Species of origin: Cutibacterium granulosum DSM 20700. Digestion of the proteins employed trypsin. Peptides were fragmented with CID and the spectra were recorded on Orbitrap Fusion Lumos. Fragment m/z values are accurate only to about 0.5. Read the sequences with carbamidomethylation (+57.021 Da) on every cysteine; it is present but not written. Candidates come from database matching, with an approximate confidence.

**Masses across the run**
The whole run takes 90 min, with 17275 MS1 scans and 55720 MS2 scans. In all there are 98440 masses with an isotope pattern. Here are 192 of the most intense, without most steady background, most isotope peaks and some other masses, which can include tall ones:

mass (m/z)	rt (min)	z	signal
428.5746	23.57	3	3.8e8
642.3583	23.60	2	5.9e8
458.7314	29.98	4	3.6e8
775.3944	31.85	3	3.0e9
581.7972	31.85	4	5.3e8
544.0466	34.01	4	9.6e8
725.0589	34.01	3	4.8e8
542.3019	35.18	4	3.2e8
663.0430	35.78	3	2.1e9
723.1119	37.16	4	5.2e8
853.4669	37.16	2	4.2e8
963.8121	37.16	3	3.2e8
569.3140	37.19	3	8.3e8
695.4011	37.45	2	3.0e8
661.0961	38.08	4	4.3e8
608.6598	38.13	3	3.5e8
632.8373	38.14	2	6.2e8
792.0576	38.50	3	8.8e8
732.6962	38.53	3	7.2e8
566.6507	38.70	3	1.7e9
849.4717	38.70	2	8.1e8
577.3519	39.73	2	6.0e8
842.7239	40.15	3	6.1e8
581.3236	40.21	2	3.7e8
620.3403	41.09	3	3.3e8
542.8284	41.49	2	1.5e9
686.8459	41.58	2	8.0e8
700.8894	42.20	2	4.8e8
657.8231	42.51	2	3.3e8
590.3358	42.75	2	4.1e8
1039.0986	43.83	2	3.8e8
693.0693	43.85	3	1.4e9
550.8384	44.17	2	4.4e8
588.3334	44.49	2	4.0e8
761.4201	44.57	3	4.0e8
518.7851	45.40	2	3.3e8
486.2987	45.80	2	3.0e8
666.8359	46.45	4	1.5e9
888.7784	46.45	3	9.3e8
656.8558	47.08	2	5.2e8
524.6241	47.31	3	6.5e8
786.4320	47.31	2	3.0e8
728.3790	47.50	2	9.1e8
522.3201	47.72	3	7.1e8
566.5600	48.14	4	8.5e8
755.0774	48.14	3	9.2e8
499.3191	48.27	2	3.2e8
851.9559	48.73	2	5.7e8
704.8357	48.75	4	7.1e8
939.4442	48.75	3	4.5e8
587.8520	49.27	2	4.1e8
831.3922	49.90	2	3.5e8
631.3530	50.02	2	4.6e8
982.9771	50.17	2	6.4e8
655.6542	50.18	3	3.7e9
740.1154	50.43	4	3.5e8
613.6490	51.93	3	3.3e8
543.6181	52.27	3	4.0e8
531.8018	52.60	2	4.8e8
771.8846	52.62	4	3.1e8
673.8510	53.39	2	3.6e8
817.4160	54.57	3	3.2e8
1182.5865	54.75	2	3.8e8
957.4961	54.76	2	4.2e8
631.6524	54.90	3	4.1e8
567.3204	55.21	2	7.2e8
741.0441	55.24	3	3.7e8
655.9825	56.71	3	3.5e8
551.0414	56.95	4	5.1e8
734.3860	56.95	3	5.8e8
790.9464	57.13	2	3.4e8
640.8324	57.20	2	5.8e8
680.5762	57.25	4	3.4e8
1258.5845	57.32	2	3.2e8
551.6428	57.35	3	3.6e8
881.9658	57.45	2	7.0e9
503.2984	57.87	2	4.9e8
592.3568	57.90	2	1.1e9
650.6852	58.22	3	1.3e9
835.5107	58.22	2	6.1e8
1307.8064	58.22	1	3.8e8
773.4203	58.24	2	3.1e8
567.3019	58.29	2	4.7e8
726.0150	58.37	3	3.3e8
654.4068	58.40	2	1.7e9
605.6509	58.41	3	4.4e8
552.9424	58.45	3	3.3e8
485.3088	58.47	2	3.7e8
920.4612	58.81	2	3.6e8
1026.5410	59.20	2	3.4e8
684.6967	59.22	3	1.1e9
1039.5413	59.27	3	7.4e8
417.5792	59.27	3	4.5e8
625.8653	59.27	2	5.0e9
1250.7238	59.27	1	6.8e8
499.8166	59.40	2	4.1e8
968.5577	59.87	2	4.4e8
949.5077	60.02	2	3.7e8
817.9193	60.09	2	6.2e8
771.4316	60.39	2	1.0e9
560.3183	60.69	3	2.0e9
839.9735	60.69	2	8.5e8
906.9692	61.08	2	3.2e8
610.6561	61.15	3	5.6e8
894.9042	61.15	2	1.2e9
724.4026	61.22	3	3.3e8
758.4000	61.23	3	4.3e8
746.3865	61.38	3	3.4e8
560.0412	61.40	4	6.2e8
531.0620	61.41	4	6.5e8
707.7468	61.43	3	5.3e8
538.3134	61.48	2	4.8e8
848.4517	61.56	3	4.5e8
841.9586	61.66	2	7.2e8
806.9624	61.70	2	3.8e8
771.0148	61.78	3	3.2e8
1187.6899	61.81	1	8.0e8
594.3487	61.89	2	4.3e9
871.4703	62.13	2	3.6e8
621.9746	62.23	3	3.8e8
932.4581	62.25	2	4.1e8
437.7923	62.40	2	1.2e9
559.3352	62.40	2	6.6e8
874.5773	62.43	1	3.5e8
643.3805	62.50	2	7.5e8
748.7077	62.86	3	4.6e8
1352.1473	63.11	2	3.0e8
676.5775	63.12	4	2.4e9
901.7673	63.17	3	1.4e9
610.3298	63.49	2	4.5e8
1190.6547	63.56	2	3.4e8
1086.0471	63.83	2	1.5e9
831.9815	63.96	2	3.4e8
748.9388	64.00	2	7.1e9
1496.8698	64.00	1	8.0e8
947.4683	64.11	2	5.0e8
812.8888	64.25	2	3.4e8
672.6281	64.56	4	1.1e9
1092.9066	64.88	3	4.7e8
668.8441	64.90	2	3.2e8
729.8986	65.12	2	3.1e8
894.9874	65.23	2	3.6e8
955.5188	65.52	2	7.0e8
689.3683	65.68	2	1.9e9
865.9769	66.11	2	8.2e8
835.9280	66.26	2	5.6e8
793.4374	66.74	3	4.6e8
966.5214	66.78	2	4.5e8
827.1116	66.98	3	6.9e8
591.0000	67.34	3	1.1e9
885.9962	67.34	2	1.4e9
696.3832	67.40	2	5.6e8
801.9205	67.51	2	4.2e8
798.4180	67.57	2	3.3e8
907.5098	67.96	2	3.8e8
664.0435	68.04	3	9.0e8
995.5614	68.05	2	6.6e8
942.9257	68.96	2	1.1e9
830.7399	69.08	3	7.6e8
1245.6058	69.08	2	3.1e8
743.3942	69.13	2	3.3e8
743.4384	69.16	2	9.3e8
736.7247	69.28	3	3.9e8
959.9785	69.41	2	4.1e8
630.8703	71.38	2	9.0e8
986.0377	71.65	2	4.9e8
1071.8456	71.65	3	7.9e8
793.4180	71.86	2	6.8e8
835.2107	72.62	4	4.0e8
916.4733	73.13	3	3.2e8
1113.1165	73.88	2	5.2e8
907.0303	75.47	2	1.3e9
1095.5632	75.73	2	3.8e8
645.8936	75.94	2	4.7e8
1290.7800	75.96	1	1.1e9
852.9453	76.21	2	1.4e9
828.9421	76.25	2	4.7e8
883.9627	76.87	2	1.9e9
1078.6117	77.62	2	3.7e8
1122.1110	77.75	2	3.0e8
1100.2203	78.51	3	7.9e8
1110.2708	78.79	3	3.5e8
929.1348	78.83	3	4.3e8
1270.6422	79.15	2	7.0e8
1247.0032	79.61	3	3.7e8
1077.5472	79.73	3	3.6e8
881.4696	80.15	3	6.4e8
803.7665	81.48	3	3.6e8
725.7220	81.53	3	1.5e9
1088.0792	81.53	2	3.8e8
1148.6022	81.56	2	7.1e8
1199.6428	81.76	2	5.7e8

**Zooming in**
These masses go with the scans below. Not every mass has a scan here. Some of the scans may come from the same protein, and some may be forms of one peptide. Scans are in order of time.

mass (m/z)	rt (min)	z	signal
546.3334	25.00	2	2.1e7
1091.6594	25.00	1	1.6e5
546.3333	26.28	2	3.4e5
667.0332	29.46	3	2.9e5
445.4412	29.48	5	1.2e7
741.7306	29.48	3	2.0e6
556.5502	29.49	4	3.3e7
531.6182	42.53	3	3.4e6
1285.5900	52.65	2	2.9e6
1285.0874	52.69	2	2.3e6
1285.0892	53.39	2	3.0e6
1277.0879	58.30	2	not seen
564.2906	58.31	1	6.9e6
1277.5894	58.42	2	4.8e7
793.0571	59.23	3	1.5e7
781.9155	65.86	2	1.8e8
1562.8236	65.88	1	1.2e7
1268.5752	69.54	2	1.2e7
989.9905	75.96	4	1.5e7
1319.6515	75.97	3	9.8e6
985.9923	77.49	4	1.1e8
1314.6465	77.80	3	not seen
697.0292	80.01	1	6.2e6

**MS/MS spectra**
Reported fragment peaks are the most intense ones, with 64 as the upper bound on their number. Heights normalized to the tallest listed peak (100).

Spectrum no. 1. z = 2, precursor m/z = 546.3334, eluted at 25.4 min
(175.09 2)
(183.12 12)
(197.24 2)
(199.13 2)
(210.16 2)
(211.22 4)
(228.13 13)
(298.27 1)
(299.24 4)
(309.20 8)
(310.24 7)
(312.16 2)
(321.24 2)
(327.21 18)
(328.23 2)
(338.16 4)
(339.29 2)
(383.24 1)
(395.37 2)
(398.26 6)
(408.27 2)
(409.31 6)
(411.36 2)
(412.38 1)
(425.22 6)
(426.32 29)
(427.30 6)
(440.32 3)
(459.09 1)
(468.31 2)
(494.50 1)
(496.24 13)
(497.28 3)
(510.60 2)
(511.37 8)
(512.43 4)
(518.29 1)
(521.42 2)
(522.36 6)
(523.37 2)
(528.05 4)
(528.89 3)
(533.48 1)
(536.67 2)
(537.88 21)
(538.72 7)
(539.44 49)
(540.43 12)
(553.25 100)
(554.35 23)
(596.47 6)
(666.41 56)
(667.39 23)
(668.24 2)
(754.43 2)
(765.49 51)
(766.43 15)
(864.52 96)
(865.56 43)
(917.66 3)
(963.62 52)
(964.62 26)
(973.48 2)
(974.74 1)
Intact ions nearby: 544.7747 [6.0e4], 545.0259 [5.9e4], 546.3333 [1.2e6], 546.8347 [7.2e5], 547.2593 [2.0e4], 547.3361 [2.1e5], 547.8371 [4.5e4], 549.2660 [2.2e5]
Match: KVVVLGASYR
Assignment confidence: almost certain
Protein: Nucleotide sugar dehydrogenase (H641_03702, U1GK67)
Labelled peaks: {"y1": 175.09, "b2-NH3": 211.22, "b2": 228.13, "a3": 299.24, "b3-H2O": 309.20, "b3": 327.21, "y2": 338.16, "a4": 398.26, "b4-NH3": 409.31, "y3": 425.22, "b4": 426.32, "b4 iso1": 427.30, "y4": 496.24, "y4 iso1": 497.28, "a5": 511.37, "b5-NH3": 522.36, "b5-NH3 iso1": 523.37, "b5": 539.44, "b5 iso1": 540.43, "y5": 553.25, "y5 iso1": 554.35, "b6": 596.47, "y6": 666.41, "y7": 765.49, "y7 iso1": 766.43, "y8": 864.52, "y8 iso1": 865.56, "b9": 917.66, "y9": 963.62, "y9 iso1": 964.62}

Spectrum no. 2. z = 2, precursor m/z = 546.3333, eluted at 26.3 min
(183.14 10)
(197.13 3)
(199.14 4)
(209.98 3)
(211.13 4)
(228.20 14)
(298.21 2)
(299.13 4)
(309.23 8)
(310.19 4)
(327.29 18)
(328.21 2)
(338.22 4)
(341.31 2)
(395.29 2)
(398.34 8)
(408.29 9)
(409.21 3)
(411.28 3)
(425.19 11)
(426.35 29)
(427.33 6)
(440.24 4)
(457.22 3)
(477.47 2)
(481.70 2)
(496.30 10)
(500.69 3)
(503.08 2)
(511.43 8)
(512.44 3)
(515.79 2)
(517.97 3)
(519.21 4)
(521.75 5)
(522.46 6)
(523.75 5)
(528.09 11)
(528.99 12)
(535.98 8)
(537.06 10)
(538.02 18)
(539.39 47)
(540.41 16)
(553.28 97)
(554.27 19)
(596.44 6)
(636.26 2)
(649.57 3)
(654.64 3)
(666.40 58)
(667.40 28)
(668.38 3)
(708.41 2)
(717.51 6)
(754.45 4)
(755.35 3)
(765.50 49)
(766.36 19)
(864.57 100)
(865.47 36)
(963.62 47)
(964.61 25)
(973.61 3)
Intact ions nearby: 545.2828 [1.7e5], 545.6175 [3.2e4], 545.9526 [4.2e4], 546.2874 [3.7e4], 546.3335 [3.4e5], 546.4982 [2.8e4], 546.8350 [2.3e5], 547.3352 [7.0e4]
The same precursor as scan 1. Recurring here: scan 1's y2, y3, y4, y5, y6, y7, y8 and y9.
Match: KVVVLGASYR
Assignment confidence: almost certain
Protein: Nucleotide sugar dehydrogenase (H641_03702, U1GK67)
Labelled peaks: {"b2-NH3": 211.13, "b2": 228.20, "b3-H2O": 309.23, "b3": 327.29, "y2": 338.22, "a4": 398.34, "b4-H2O": 408.29, "y3": 425.19, "b4": 426.35, "b4 iso1": 427.33, "y4": 496.30, "a5": 511.43, "b5-NH3": 522.46, "b5": 539.39, "b5 iso1": 540.41, "y5": 553.28, "y5 iso1": 554.27, "b6": 596.44, "b7-H2O": 649.57, "y6": 666.40, "b8": 754.45, "y7": 765.50, "y7 iso1": 766.36, "y8": 864.57, "y8 iso1": 865.47, "y9": 963.62, "y9 iso1": 964.61}

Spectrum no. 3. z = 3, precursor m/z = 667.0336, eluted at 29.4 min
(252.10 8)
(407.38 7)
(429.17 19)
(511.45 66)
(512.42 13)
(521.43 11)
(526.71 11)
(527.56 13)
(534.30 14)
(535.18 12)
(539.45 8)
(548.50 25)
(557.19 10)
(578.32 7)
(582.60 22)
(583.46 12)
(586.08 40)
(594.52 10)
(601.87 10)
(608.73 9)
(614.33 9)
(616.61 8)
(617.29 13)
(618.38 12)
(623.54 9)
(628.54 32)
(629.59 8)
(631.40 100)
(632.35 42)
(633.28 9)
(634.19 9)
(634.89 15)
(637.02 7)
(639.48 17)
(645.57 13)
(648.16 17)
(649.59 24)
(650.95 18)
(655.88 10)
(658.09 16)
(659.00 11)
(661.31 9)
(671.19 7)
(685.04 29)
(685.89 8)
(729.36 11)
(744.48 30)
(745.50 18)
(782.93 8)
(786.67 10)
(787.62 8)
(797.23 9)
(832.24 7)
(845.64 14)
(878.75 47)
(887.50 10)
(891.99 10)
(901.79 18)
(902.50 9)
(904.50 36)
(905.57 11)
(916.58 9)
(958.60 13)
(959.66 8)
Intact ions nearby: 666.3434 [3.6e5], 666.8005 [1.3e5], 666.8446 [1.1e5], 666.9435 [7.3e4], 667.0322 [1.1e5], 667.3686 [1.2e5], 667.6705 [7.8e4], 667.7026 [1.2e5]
Match: IHRPGIAVGGHCIPVYPR
Assignment confidence: almost certain
Protein: Nucleotide sugar dehydrogenase (H641_03702, U1GK67)
Labelled peaks: {"b3": 407.38, "y8^2": 521.43, "y4": 534.30, "b11-H2O^2": 539.45, "b11^2": 548.50, "y10^2": 578.32, "y5-NH3": 614.33, "b12^2": 628.54, "y5": 631.40, "y5 iso1": 632.35, "precursor-H2O^3": 661.31, "b13^2": 685.04, "y6": 744.48, "b15^2": 782.93, "y15^2": 797.23, "y7-NH3": 887.50, "y7": 904.50, "y7 iso1": 905.57, "b10": 958.60, "b10 iso1": 959.66}

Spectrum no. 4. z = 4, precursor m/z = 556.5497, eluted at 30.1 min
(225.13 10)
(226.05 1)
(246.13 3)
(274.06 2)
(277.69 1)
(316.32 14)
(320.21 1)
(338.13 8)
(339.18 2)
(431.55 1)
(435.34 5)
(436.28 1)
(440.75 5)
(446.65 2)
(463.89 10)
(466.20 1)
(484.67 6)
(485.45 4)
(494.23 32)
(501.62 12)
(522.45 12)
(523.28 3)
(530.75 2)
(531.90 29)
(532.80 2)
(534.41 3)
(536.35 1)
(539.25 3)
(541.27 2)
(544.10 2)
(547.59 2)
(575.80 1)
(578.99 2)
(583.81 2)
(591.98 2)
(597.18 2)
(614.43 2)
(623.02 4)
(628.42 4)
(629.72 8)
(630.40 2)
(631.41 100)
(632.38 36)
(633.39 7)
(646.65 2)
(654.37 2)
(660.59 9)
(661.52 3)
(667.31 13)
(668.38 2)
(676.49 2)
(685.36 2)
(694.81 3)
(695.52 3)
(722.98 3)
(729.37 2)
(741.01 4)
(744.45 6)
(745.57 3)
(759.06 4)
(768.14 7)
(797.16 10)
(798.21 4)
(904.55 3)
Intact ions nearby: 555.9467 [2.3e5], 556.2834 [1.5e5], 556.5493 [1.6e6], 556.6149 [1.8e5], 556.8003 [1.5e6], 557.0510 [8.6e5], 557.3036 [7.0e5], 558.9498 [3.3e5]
Relative to scan 3, this peptide measures about 224.09 Da heavier. The two peak together, so the shorter may have broken off the longer in the ion source. Recurring here: scan 3's y4, y6 and y7. Shifted by that mass, divided by the ion's charge: that scan's b11^2 to 660.59 (b13^2 here).
Match: SHIHRPGIAVGGHCIPVYPR
Assignment confidence: almost certain
Protein: Nucleotide sugar dehydrogenase (H641_03702, U1GK67)
Labelled peaks: {"b2": 225.13, "b5^2 or y5^2": 316.32, "b3": 338.13, "y3": 435.34, "y3 iso1": 436.28, "b14^3": 494.23, "y15^3 or b15^3": 531.90, "y4": 534.41, "y5 or b5": 631.41, "b13^2": 660.59, "y18^3": 667.31, "y6": 744.45, "y6 iso1": 745.57, "y15^2 or b15^2": 797.16, "y7": 904.55}

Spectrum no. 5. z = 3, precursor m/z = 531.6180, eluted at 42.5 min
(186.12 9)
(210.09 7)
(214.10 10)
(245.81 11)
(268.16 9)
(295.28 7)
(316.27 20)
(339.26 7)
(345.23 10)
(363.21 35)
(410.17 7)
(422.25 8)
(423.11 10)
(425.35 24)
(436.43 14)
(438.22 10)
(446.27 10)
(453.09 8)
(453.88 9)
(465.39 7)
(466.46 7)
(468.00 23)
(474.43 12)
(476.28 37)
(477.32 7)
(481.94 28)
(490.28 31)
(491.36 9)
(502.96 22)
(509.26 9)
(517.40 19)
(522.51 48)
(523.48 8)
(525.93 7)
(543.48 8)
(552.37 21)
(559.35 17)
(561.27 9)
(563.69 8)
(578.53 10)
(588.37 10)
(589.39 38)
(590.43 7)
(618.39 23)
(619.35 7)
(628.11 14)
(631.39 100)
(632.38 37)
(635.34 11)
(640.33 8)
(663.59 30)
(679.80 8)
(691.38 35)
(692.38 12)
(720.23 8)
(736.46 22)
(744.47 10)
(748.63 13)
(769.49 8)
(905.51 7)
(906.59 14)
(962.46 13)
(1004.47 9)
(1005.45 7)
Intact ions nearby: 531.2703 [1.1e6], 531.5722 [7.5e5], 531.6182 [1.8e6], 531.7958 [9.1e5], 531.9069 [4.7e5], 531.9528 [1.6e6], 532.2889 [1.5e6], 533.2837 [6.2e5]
Compared with scan 3, this peptide measures about 406.25 Da lighter. Shared peaks include scan 3's y5, y6 and y10^2. Shifted by that mass, divided by the ion's charge: scan 3's b10 to 552.37 (b7 here), b11^2 to 345.23 (b8^2 here), b12^2 to 425.35 (b9^2 here), b13^2 to 481.94 (b10^2 here).
Match: PGIAVGGHCIPVYPR
Assignment confidence: almost certain
Protein: Nucleotide sugar dehydrogenase (H641_03702, U1GK67)
Labelled peaks: {"b3": 268.16, "y5^2": 316.27, "b4": 339.26, "b8^2": 345.23, "b9^2": 425.35, "b5": 438.22, "y7^2": 453.09, "b10^2": 481.94, "precursor-H2O^3": 525.93, "b7": 552.37, "y10^2": 578.53, "y11^2": 628.11, "y5": 631.39, "y5 iso1": 632.38, "y12^2": 663.59, "y13^2": 720.23, "y6": 744.47, "y14^2": 748.63, "b10": 962.46}

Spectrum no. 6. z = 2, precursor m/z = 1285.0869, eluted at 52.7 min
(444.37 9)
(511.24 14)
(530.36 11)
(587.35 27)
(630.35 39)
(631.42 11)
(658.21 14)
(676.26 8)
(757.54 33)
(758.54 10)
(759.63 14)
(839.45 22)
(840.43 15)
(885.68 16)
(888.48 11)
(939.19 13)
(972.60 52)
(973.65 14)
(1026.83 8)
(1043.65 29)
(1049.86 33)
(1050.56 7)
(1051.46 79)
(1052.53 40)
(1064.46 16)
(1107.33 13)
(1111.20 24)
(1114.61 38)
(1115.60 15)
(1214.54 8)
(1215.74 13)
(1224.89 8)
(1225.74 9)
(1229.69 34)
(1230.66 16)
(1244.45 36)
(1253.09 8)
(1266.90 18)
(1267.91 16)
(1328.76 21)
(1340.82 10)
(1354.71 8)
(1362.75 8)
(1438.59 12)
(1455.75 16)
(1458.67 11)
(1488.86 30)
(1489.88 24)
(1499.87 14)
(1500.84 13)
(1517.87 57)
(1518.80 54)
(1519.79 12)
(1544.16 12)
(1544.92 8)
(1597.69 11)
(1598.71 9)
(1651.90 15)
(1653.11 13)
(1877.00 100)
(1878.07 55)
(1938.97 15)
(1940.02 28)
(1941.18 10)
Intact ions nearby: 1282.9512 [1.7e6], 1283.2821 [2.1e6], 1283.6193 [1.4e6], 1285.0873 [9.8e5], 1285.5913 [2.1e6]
Match: QANM(+15.99)TMPQYCVDAASQGLGGLQGR
Assignment confidence: more likely than not
Not ruled out: QANMTM(+15.99)PQYCVDAASQGLGGLQGR (less likely)
Protein: Nucleotide sugar dehydrogenase (H641_03702, U1GK67)
Labelled peaks, taking the likeliest candidate: {"b4-NH3": 444.37, "y5": 530.36, "y6": 587.35, "b6-NH3": 676.26, "y8": 757.54, "y8 iso1": 758.54, "y9": 885.68, "y18^2": 939.19, "y10": 972.60, "y10 iso1": 973.65, "y11": 1043.65, "b9-NH3": 1064.46, "y12": 1114.61, "y12 iso1": 1115.60, "y13": 1229.69, "y13 iso1": 1230.66, "y14": 1328.76, "b11": 1340.82, "b12-NH3": 1438.59, "b12": 1455.75, "y15": 1488.86, "y15 iso1": 1489.88, "b14": 1597.69, "b14 iso1": 1598.71, "y16": 1651.90, "y18": 1877.00, "y18 iso1": 1878.07}

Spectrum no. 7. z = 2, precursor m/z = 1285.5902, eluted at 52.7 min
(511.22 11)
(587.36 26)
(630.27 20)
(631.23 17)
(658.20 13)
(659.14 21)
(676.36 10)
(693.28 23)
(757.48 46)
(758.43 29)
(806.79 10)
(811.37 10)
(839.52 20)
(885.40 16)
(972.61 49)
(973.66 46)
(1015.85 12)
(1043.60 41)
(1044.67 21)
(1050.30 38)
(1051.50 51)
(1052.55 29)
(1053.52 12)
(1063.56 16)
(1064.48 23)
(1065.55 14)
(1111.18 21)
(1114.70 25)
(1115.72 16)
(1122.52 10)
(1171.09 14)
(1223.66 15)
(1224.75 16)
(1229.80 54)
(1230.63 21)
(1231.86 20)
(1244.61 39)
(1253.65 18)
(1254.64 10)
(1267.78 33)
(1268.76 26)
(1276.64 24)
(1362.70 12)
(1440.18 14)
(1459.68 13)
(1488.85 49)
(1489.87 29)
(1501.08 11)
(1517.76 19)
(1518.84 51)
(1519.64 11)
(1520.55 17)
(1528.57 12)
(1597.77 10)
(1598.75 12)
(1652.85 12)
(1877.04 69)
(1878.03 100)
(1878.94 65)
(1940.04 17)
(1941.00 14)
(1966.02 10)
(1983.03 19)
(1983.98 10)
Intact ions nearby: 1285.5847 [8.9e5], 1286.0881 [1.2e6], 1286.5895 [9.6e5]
Match: QANMTM(+15.99)PQYCVDAASQGLGGLQGR picked at isotope +1
Assignment confidence: about even
Not ruled out: QANM(+15.99)TMPQYCVDAASQGLGGLQGR picked at isotope +1 (about even)
Protein: Nucleotide sugar dehydrogenase (H641_03702, U1GK67)
Labelled peaks, taking the likeliest candidate: {"y6": 587.36, "b6-NH3": 676.36, "b6": 693.28, "y8": 757.48, "y8 iso1": 758.43, "y10": 972.61, "y11": 1043.60, "y11 iso1": 1044.67, "b9-H2O": 1063.56, "b9-NH3": 1064.48, "b9-NH3 iso1": 1065.55, "y12": 1114.70, "y12 iso1": 1115.72, "b10-H2O": 1223.66, "y13": 1229.80, "y13 iso1": 1230.63, "y15": 1488.85, "y15 iso1": 1489.87, "b14": 1597.77, "b14 iso1": 1598.75, "y18": 1877.04, "b18": 1983.03, "b18 iso1": 1983.98}

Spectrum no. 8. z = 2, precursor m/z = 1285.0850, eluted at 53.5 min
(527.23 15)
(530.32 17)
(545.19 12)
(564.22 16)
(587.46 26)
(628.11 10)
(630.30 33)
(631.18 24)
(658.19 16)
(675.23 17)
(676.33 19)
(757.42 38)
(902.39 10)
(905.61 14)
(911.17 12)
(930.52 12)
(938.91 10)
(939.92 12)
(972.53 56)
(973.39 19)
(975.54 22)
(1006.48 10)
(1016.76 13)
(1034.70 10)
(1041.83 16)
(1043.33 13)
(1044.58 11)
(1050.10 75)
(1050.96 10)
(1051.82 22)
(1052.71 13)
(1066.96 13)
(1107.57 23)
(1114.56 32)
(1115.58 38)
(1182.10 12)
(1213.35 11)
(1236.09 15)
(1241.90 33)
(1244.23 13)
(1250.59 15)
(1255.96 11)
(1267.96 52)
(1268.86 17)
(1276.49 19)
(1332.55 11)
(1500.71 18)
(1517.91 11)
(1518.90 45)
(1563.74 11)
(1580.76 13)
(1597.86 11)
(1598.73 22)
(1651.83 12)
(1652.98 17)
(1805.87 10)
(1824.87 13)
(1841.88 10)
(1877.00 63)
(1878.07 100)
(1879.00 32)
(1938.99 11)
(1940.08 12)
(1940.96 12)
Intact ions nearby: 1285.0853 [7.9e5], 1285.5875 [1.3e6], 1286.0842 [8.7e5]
Match: QANM(+15.99)TMPQYCVDAASQGLGGLQGR
Assignment confidence: more likely than not
Not ruled out: QANMTM(+15.99)PQYCVDAASQGLGGLQGR (less likely)
Protein: Nucleotide sugar dehydrogenase (H641_03702, U1GK67)
Labelled peaks, taking the likeliest candidate: {"y5": 530.32, "b5-NH3": 545.19, "y6": 587.46, "b6-H2O": 675.23, "b6-NH3": 676.33, "y8": 757.42, "y18^2": 938.91, "y10": 972.53, "y10 iso1": 973.39, "y12": 1114.56, "b14-NH3": 1580.76, "b14": 1597.86, "y16": 1651.83, "y18": 1877.00}

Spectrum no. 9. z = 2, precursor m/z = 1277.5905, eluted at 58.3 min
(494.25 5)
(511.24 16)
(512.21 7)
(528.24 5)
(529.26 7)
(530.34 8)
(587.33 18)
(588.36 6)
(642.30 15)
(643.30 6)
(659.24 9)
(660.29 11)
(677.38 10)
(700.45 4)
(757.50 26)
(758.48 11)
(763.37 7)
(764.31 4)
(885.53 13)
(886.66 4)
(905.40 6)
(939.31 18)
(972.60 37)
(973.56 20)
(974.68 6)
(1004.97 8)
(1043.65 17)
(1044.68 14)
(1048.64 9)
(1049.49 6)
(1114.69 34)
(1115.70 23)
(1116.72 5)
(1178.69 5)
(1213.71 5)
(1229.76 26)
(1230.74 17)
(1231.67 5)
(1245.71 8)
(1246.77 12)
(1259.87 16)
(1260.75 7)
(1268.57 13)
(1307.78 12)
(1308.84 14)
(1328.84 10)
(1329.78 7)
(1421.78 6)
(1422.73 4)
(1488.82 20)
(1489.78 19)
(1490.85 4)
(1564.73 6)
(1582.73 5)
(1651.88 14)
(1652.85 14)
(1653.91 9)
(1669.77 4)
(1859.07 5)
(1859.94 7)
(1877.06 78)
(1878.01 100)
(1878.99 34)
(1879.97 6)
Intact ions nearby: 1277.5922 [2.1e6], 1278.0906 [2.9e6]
Match: QANMTMPQ(+0.98)YCVDAASQGLGGLQGR
Assignment confidence: more likely than not
Not ruled out: QANMTMPQYCVDAASQGLGGLQGR picked at isotope +1 (less likely)
Protein: Nucleotide sugar dehydrogenase (H641_03702, U1GK67)
Labelled peaks, taking the likeliest candidate: {"b5-H2O": 528.24, "b5-NH3": 529.26, "y5": 530.34, "y6": 587.33, "y6 iso1": 588.36, "b6-H2O": 659.24, "b6-NH3": 660.29, "b6": 677.38, "y7": 700.45, "y8": 757.50, "y8 iso1": 758.48, "y9": 885.53, "y9 iso1": 886.66, "y10": 972.60, "y10 iso1": 973.56, "y19^2": 1004.97, "y11": 1043.65, "y11 iso1": 1044.68, "b9-H2O": 1048.64, "y12": 1114.69, "y12 iso1": 1115.70, "y23^2": 1213.71, "y13": 1229.76, "y13 iso1": 1230.74, "precursor-H2O^2": 1268.57, "y14": 1328.84, "y14 iso1": 1329.78, "y15": 1488.82, "y15 iso1": 1489.78, "b14-H2O": 1564.73, "b14": 1582.73, "y16": 1651.88, "y16 iso1": 1652.85, "b15": 1669.77, "y18-H2O": 1859.94, "y18": 1878.01, "y18 iso1": 1878.99}

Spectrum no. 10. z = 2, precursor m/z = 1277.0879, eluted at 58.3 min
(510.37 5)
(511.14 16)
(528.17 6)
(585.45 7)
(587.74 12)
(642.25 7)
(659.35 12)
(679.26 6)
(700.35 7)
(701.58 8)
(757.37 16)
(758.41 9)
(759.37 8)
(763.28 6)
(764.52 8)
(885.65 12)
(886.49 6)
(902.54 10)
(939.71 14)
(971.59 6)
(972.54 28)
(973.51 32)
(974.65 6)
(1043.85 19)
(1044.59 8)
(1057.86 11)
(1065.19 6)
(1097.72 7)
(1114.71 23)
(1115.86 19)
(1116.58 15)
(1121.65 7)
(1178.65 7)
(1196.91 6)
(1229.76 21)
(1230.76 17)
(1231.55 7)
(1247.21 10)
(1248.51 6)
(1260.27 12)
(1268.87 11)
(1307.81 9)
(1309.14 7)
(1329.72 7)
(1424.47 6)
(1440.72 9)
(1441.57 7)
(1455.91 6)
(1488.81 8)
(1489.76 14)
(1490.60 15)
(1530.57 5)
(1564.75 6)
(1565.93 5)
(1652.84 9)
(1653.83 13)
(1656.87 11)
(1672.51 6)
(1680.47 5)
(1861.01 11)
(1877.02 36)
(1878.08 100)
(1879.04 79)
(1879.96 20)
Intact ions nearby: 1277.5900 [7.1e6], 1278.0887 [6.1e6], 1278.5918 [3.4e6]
Match: QANMTMPQYCVDAASQGLGGLQGR
Assignment confidence: highly likely
Protein: Nucleotide sugar dehydrogenase (H641_03702, U1GK67)
Labelled peaks: {"b5-H2O": 528.17, "y6": 587.74, "b6-H2O": 659.35, "y7": 700.35, "b7-NH3 or y8": 757.37, "y9": 885.65, "y9 iso1": 886.49, "b8": 902.54, "y10": 972.54, "y11": 1043.85, "y12-NH3": 1097.72, "y12": 1114.71, "y12 iso1": 1115.86, "y13": 1229.76, "y13 iso1": 1230.76, "b11-NH3": 1307.81, "y15": 1488.81, "b14-NH3": 1564.75, "b14-NH3 iso1": 1565.93, "y18": 1877.02}

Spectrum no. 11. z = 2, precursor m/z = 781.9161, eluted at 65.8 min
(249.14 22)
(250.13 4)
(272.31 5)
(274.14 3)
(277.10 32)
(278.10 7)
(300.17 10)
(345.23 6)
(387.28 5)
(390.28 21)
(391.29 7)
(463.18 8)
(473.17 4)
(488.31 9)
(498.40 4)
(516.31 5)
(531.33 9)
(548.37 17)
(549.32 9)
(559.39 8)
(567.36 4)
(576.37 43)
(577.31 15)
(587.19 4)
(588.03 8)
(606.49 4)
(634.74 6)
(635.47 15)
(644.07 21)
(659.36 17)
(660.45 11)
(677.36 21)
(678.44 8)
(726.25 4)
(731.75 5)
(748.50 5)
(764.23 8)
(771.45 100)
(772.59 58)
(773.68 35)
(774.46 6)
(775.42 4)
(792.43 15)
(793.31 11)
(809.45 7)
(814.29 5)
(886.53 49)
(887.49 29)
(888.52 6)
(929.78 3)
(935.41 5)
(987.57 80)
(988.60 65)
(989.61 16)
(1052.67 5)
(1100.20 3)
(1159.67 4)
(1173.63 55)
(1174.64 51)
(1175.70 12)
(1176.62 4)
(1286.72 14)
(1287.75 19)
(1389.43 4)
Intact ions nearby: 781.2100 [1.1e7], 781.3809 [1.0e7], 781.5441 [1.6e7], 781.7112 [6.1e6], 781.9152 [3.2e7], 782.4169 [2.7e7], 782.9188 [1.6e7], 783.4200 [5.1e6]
Match: LYLWTDPDATIVR
Assignment confidence: almost certain
Protein: Nucleotide sugar dehydrogenase (H641_03702, U1GK67)
Labelled peaks: {"a2": 249.14, "y2": 274.14, "b2": 277.10, "y3": 387.28, "b3": 390.28, "b3 iso1": 391.29, "y4": 488.31, "a4": 548.37, "y5": 559.39, "b4": 576.37, "b4 iso1": 577.31, "y11^2": 644.07, "b5-H2O": 659.36, "b5": 677.36, "b5 iso1": 678.44, "y7": 771.45, "y7 iso1": 772.59, "b6": 792.43, "y8": 886.53, "y8 iso1": 887.49, "y9": 987.57, "y10": 1173.63, "y10 iso1": 1174.64, "b10": 1176.62, "y11": 1286.72}

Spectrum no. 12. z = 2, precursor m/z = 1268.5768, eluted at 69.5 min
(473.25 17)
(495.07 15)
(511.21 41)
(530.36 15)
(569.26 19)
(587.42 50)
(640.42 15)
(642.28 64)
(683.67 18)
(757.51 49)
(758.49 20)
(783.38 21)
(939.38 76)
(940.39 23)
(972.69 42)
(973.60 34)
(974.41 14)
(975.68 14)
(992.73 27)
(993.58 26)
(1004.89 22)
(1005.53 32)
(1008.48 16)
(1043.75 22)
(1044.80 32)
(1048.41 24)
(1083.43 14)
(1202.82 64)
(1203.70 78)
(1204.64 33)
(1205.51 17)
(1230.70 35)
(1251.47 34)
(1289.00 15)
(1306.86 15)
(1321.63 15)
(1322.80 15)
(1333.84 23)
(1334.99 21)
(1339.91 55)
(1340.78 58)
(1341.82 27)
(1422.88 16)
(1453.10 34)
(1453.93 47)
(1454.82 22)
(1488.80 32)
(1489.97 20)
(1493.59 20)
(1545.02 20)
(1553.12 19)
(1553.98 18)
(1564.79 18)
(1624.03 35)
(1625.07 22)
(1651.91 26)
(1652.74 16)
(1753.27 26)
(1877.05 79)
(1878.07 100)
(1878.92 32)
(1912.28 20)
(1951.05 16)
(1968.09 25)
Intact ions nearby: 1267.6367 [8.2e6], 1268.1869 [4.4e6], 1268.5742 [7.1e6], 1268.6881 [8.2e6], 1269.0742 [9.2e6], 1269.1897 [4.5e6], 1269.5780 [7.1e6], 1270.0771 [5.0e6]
Against scan 10, the neutral mass is about 17.02 Da lighter. Recurring here: that scan's y6, y10, y11, y15 and y18.
Match: (-17.03)-QANMTMPQYCVDAASQGLGGLQGR
Assignment confidence: highly likely
Protein: Nucleotide sugar dehydrogenase (H641_03702, U1GK67)
Labelled peaks: {"y4": 473.25, "b5-H2O": 511.21, "y5": 530.36, "y6": 587.42, "b6-H2O": 642.28, "y8": 757.51, "y8 iso1": 758.49, "y18^2": 939.38, "y10": 972.69, "y19^2": 1004.89, "y11": 1043.75, "b9": 1048.41, "y15": 1488.80, "y15 iso1": 1489.97, "b13": 1493.59, "b14": 1564.79, "y16": 1651.91, "y16 iso1": 1652.74, "y18": 1877.05, "y18 iso1": 1878.07}

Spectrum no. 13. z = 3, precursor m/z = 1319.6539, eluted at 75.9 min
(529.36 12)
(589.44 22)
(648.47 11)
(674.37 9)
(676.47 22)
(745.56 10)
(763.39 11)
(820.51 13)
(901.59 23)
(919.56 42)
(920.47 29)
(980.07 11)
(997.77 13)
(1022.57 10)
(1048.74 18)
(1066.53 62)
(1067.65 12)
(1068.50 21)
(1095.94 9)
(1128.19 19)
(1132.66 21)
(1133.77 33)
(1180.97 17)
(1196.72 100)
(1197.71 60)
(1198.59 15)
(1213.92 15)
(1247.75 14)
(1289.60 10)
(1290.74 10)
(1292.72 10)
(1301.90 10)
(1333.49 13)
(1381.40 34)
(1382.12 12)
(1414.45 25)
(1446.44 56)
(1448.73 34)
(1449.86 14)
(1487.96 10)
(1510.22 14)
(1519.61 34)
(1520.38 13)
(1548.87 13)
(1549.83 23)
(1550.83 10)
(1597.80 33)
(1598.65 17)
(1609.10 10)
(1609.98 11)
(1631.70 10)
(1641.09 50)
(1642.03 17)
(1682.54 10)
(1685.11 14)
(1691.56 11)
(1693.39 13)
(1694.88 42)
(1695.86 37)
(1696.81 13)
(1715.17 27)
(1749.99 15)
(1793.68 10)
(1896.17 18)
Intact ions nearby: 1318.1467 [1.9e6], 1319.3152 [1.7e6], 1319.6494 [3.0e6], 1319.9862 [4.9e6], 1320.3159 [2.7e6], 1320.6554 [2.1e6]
Match: VKETAFSGVFPTVADLEAAGATVFVHDPM(+15.99)FTDEELAK picked at isotope +1
Assignment confidence: highly likely
Protein: Nucleotide sugar dehydrogenase (H641_03702, U1GK67)
Labelled peaks: {"b5": 529.36, "y5": 589.44, "a6": 648.47, "b6": 676.47, "b7-H2O": 745.56, "b7": 763.39, "b8": 820.51, "b9-H2O": 901.59, "b9": 919.56, "b9 iso1": 920.47, "b21-H2O^2": 1022.57, "b10": 1066.53, "b10 iso1": 1067.65, "y10": 1196.72, "y10 iso1": 1197.71, "b12-NH3": 1247.75, "y12": 1448.73, "y12 iso1": 1449.86, "y28^2": 1519.61, "b15": 1549.83, "b15 iso1": 1550.83, "y31^2": 1641.09, "y14": 1694.88, "y14 iso1": 1695.86, "y33^2": 1749.99}

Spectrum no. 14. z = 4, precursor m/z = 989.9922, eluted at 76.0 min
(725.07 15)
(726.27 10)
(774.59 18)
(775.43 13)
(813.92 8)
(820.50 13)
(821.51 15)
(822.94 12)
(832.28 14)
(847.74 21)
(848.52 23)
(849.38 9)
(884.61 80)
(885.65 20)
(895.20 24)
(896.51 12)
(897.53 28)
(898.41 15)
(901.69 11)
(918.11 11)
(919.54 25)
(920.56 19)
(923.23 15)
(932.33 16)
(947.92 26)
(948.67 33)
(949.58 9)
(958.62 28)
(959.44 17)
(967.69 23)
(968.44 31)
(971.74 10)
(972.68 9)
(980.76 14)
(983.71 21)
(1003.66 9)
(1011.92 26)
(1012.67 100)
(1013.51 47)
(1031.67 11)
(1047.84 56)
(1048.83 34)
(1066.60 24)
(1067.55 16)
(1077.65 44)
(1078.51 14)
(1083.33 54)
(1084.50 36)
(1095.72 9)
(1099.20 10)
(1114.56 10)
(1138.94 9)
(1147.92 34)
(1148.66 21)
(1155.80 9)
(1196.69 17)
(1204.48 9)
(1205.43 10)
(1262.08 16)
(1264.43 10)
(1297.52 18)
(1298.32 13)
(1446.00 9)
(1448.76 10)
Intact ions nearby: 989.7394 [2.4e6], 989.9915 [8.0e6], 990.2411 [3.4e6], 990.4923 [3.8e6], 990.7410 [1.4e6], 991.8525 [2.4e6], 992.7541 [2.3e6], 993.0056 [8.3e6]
Match: VKETAFSGVFPTVADLEAAGATVFVHDPM(+15.99)FTDEELAK picked at isotope +1
Assignment confidence: almost certain
Protein: Nucleotide sugar dehydrogenase (H641_03702, U1GK67)
Labelled peaks: {"b8": 820.50, "b17^2": 896.51, "b9": 919.54, "b19^2": 967.69, "y18^2": 1011.92, "b21^2": 1031.67, "y19^2": 1047.84, "b10": 1066.60, "b10 iso1": 1067.55, "y20^2": 1083.33, "y21^2": 1147.92, "y10": 1196.69, "b24^2": 1205.43, "y27^2": 1446.00, "y12": 1448.76}

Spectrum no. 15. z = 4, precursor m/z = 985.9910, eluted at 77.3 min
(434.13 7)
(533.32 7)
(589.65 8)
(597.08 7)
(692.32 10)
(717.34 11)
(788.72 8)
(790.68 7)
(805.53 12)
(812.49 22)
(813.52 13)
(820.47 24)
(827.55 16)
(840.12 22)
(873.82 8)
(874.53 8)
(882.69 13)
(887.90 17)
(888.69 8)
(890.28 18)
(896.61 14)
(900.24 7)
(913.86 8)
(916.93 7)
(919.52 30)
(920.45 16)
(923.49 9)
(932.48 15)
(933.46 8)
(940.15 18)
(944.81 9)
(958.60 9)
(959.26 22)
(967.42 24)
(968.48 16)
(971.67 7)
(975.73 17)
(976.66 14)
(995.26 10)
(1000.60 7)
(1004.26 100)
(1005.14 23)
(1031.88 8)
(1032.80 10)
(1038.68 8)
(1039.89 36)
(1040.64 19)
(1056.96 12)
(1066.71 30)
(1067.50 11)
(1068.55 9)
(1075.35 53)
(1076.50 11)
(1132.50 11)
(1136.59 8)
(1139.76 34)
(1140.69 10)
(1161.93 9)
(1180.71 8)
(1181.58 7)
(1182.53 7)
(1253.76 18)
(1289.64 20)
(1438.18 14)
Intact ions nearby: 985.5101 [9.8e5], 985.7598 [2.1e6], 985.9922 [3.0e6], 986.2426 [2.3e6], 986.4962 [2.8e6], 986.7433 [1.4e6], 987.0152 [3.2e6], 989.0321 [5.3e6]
Match: VKETAFSGVFPTVADLEAAGATVFVHDPMFTDEELAK picked at isotope +1
Assignment confidence: highly likely
Protein: Nucleotide sugar dehydrogenase (H641_03702, U1GK67)
Labelled peaks: {"y7": 805.53, "b8": 820.47, "y14^2": 840.12, "b26^3": 882.69, "b17^2": 896.61, "b9": 919.52, "b9 iso1": 920.45, "y16^2": 940.15, "b19-H2O^2": 958.60, "b19^2": 967.42, "y17^2": 975.73, "y18^2": 1004.26, "b21^2": 1031.88, "a10": 1038.68, "y19^2": 1039.89, "y20^2": 1075.35, "y21^2": 1139.76, "y33^3": 1161.93, "y10": 1180.71, "y10 iso1": 1181.58, "y23^2": 1253.76, "y27^2": 1438.18}

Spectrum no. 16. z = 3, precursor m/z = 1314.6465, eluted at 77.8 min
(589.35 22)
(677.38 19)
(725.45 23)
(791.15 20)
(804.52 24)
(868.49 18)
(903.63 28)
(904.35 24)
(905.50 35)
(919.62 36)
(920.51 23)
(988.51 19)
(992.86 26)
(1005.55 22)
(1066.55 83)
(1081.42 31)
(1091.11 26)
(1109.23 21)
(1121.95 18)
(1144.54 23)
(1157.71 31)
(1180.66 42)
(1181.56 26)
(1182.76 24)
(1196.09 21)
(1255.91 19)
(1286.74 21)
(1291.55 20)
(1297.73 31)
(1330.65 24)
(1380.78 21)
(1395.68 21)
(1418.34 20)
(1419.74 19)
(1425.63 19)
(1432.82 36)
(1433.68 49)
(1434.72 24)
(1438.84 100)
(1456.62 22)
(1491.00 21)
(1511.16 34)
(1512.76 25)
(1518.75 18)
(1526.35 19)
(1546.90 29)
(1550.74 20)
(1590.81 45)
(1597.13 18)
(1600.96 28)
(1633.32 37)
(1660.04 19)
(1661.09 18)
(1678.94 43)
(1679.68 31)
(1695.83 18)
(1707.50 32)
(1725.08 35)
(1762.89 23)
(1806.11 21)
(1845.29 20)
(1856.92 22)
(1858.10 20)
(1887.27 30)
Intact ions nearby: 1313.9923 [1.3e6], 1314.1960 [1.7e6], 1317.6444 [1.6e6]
Match: VKETAFSGVFPTVADLEAAGATVFVHDPMFTDEELAK picked at isotope +2
Assignment confidence: highly likely
Protein: Nucleotide sugar dehydrogenase (H641_03702, U1GK67)
Labelled peaks: {"y5": 589.35, "b9": 919.62, "b9 iso1": 920.51, "b10 or y9-NH3": 1066.55, "y10": 1180.66, "y10 iso1": 1181.56, "y12": 1432.82, "y28^2": 1511.16, "y14": 1678.94, "y35^2": 1856.92}

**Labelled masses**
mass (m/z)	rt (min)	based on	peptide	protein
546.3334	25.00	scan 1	KVVVLGASYR	Nucleotide sugar dehydrogenase (U1GK67)
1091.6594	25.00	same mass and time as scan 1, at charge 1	KVVVLGASYR	Nucleotide sugar dehydrogenase (U1GK67)
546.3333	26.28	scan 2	KVVVLGASYR	Nucleotide sugar dehydrogenase (U1GK67)
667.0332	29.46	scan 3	IHRPGIAVGGHCIPVYPR	Nucleotide sugar dehydrogenase (U1GK67)
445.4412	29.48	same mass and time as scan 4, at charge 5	SHIHRPGIAVGGHCIPVYPR	Nucleotide sugar dehydrogenase (U1GK67)
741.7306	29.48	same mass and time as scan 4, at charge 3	SHIHRPGIAVGGHCIPVYPR	Nucleotide sugar dehydrogenase (U1GK67)
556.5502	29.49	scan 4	SHIHRPGIAVGGHCIPVYPR	Nucleotide sugar dehydrogenase (U1GK67)
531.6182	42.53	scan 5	PGIAVGGHCIPVYPR	Nucleotide sugar dehydrogenase (U1GK67)
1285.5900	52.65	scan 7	QANMTM(+15.99)PQYCVDAASQGLGGLQGR picked at isotope +1 (site uncertain)	Nucleotide sugar dehydrogenase (U1GK67)
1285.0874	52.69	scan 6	QANM(+15.99)TMPQYCVDAASQGLGGLQGR (site uncertain)	Nucleotide sugar dehydrogenase (U1GK67)
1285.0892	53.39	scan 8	QANM(+15.99)TMPQYCVDAASQGLGGLQGR (site uncertain)	Nucleotide sugar dehydrogenase (U1GK67)
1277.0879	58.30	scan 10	QANMTMPQYCVDAASQGLGGLQGR	Nucleotide sugar dehydrogenase (U1GK67)
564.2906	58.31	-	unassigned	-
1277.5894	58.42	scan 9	QANMTMPQ(+0.98)YCVDAASQGLGGLQGR (uncertain)	Nucleotide sugar dehydrogenase (U1GK67)
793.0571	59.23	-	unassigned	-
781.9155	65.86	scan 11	LYLWTDPDATIVR	Nucleotide sugar dehydrogenase (U1GK67)
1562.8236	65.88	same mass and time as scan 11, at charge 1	LYLWTDPDATIVR	Nucleotide sugar dehydrogenase (U1GK67)
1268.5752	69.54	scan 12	(-17.03)-QANMTMPQYCVDAASQGLGGLQGR	Nucleotide sugar dehydrogenase (U1GK67)
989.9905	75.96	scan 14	VKETAFSGVFPTVADLEAAGATVFVHDPM(+15.99)FTDEELAK picked at isotope +1	Nucleotide sugar dehydrogenase (U1GK67)
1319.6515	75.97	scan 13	VKETAFSGVFPTVADLEAAGATVFVHDPM(+15.99)FTDEELAK picked at isotope +1	Nucleotide sugar dehydrogenase (U1GK67)
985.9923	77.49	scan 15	VKETAFSGVFPTVADLEAAGATVFVHDPMFTDEELAK picked at isotope +1	Nucleotide sugar dehydrogenase (U1GK67)
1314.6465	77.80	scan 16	VKETAFSGVFPTVADLEAAGATVFVHDPMFTDEELAK picked at isotope +2	Nucleotide sugar dehydrogenase (U1GK67)
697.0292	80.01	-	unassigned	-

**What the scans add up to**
- Scans 1, 2, 3, 4, 5, 6, 7, 8, 9, 10, 11, 12, 13, 14, 15 and 16: 7 peptides of Nucleotide sugar dehydrogenase (H641_03702, U1GK67). These scans cover residues 261-293, 297-330 and 333-369 of its 433 residues.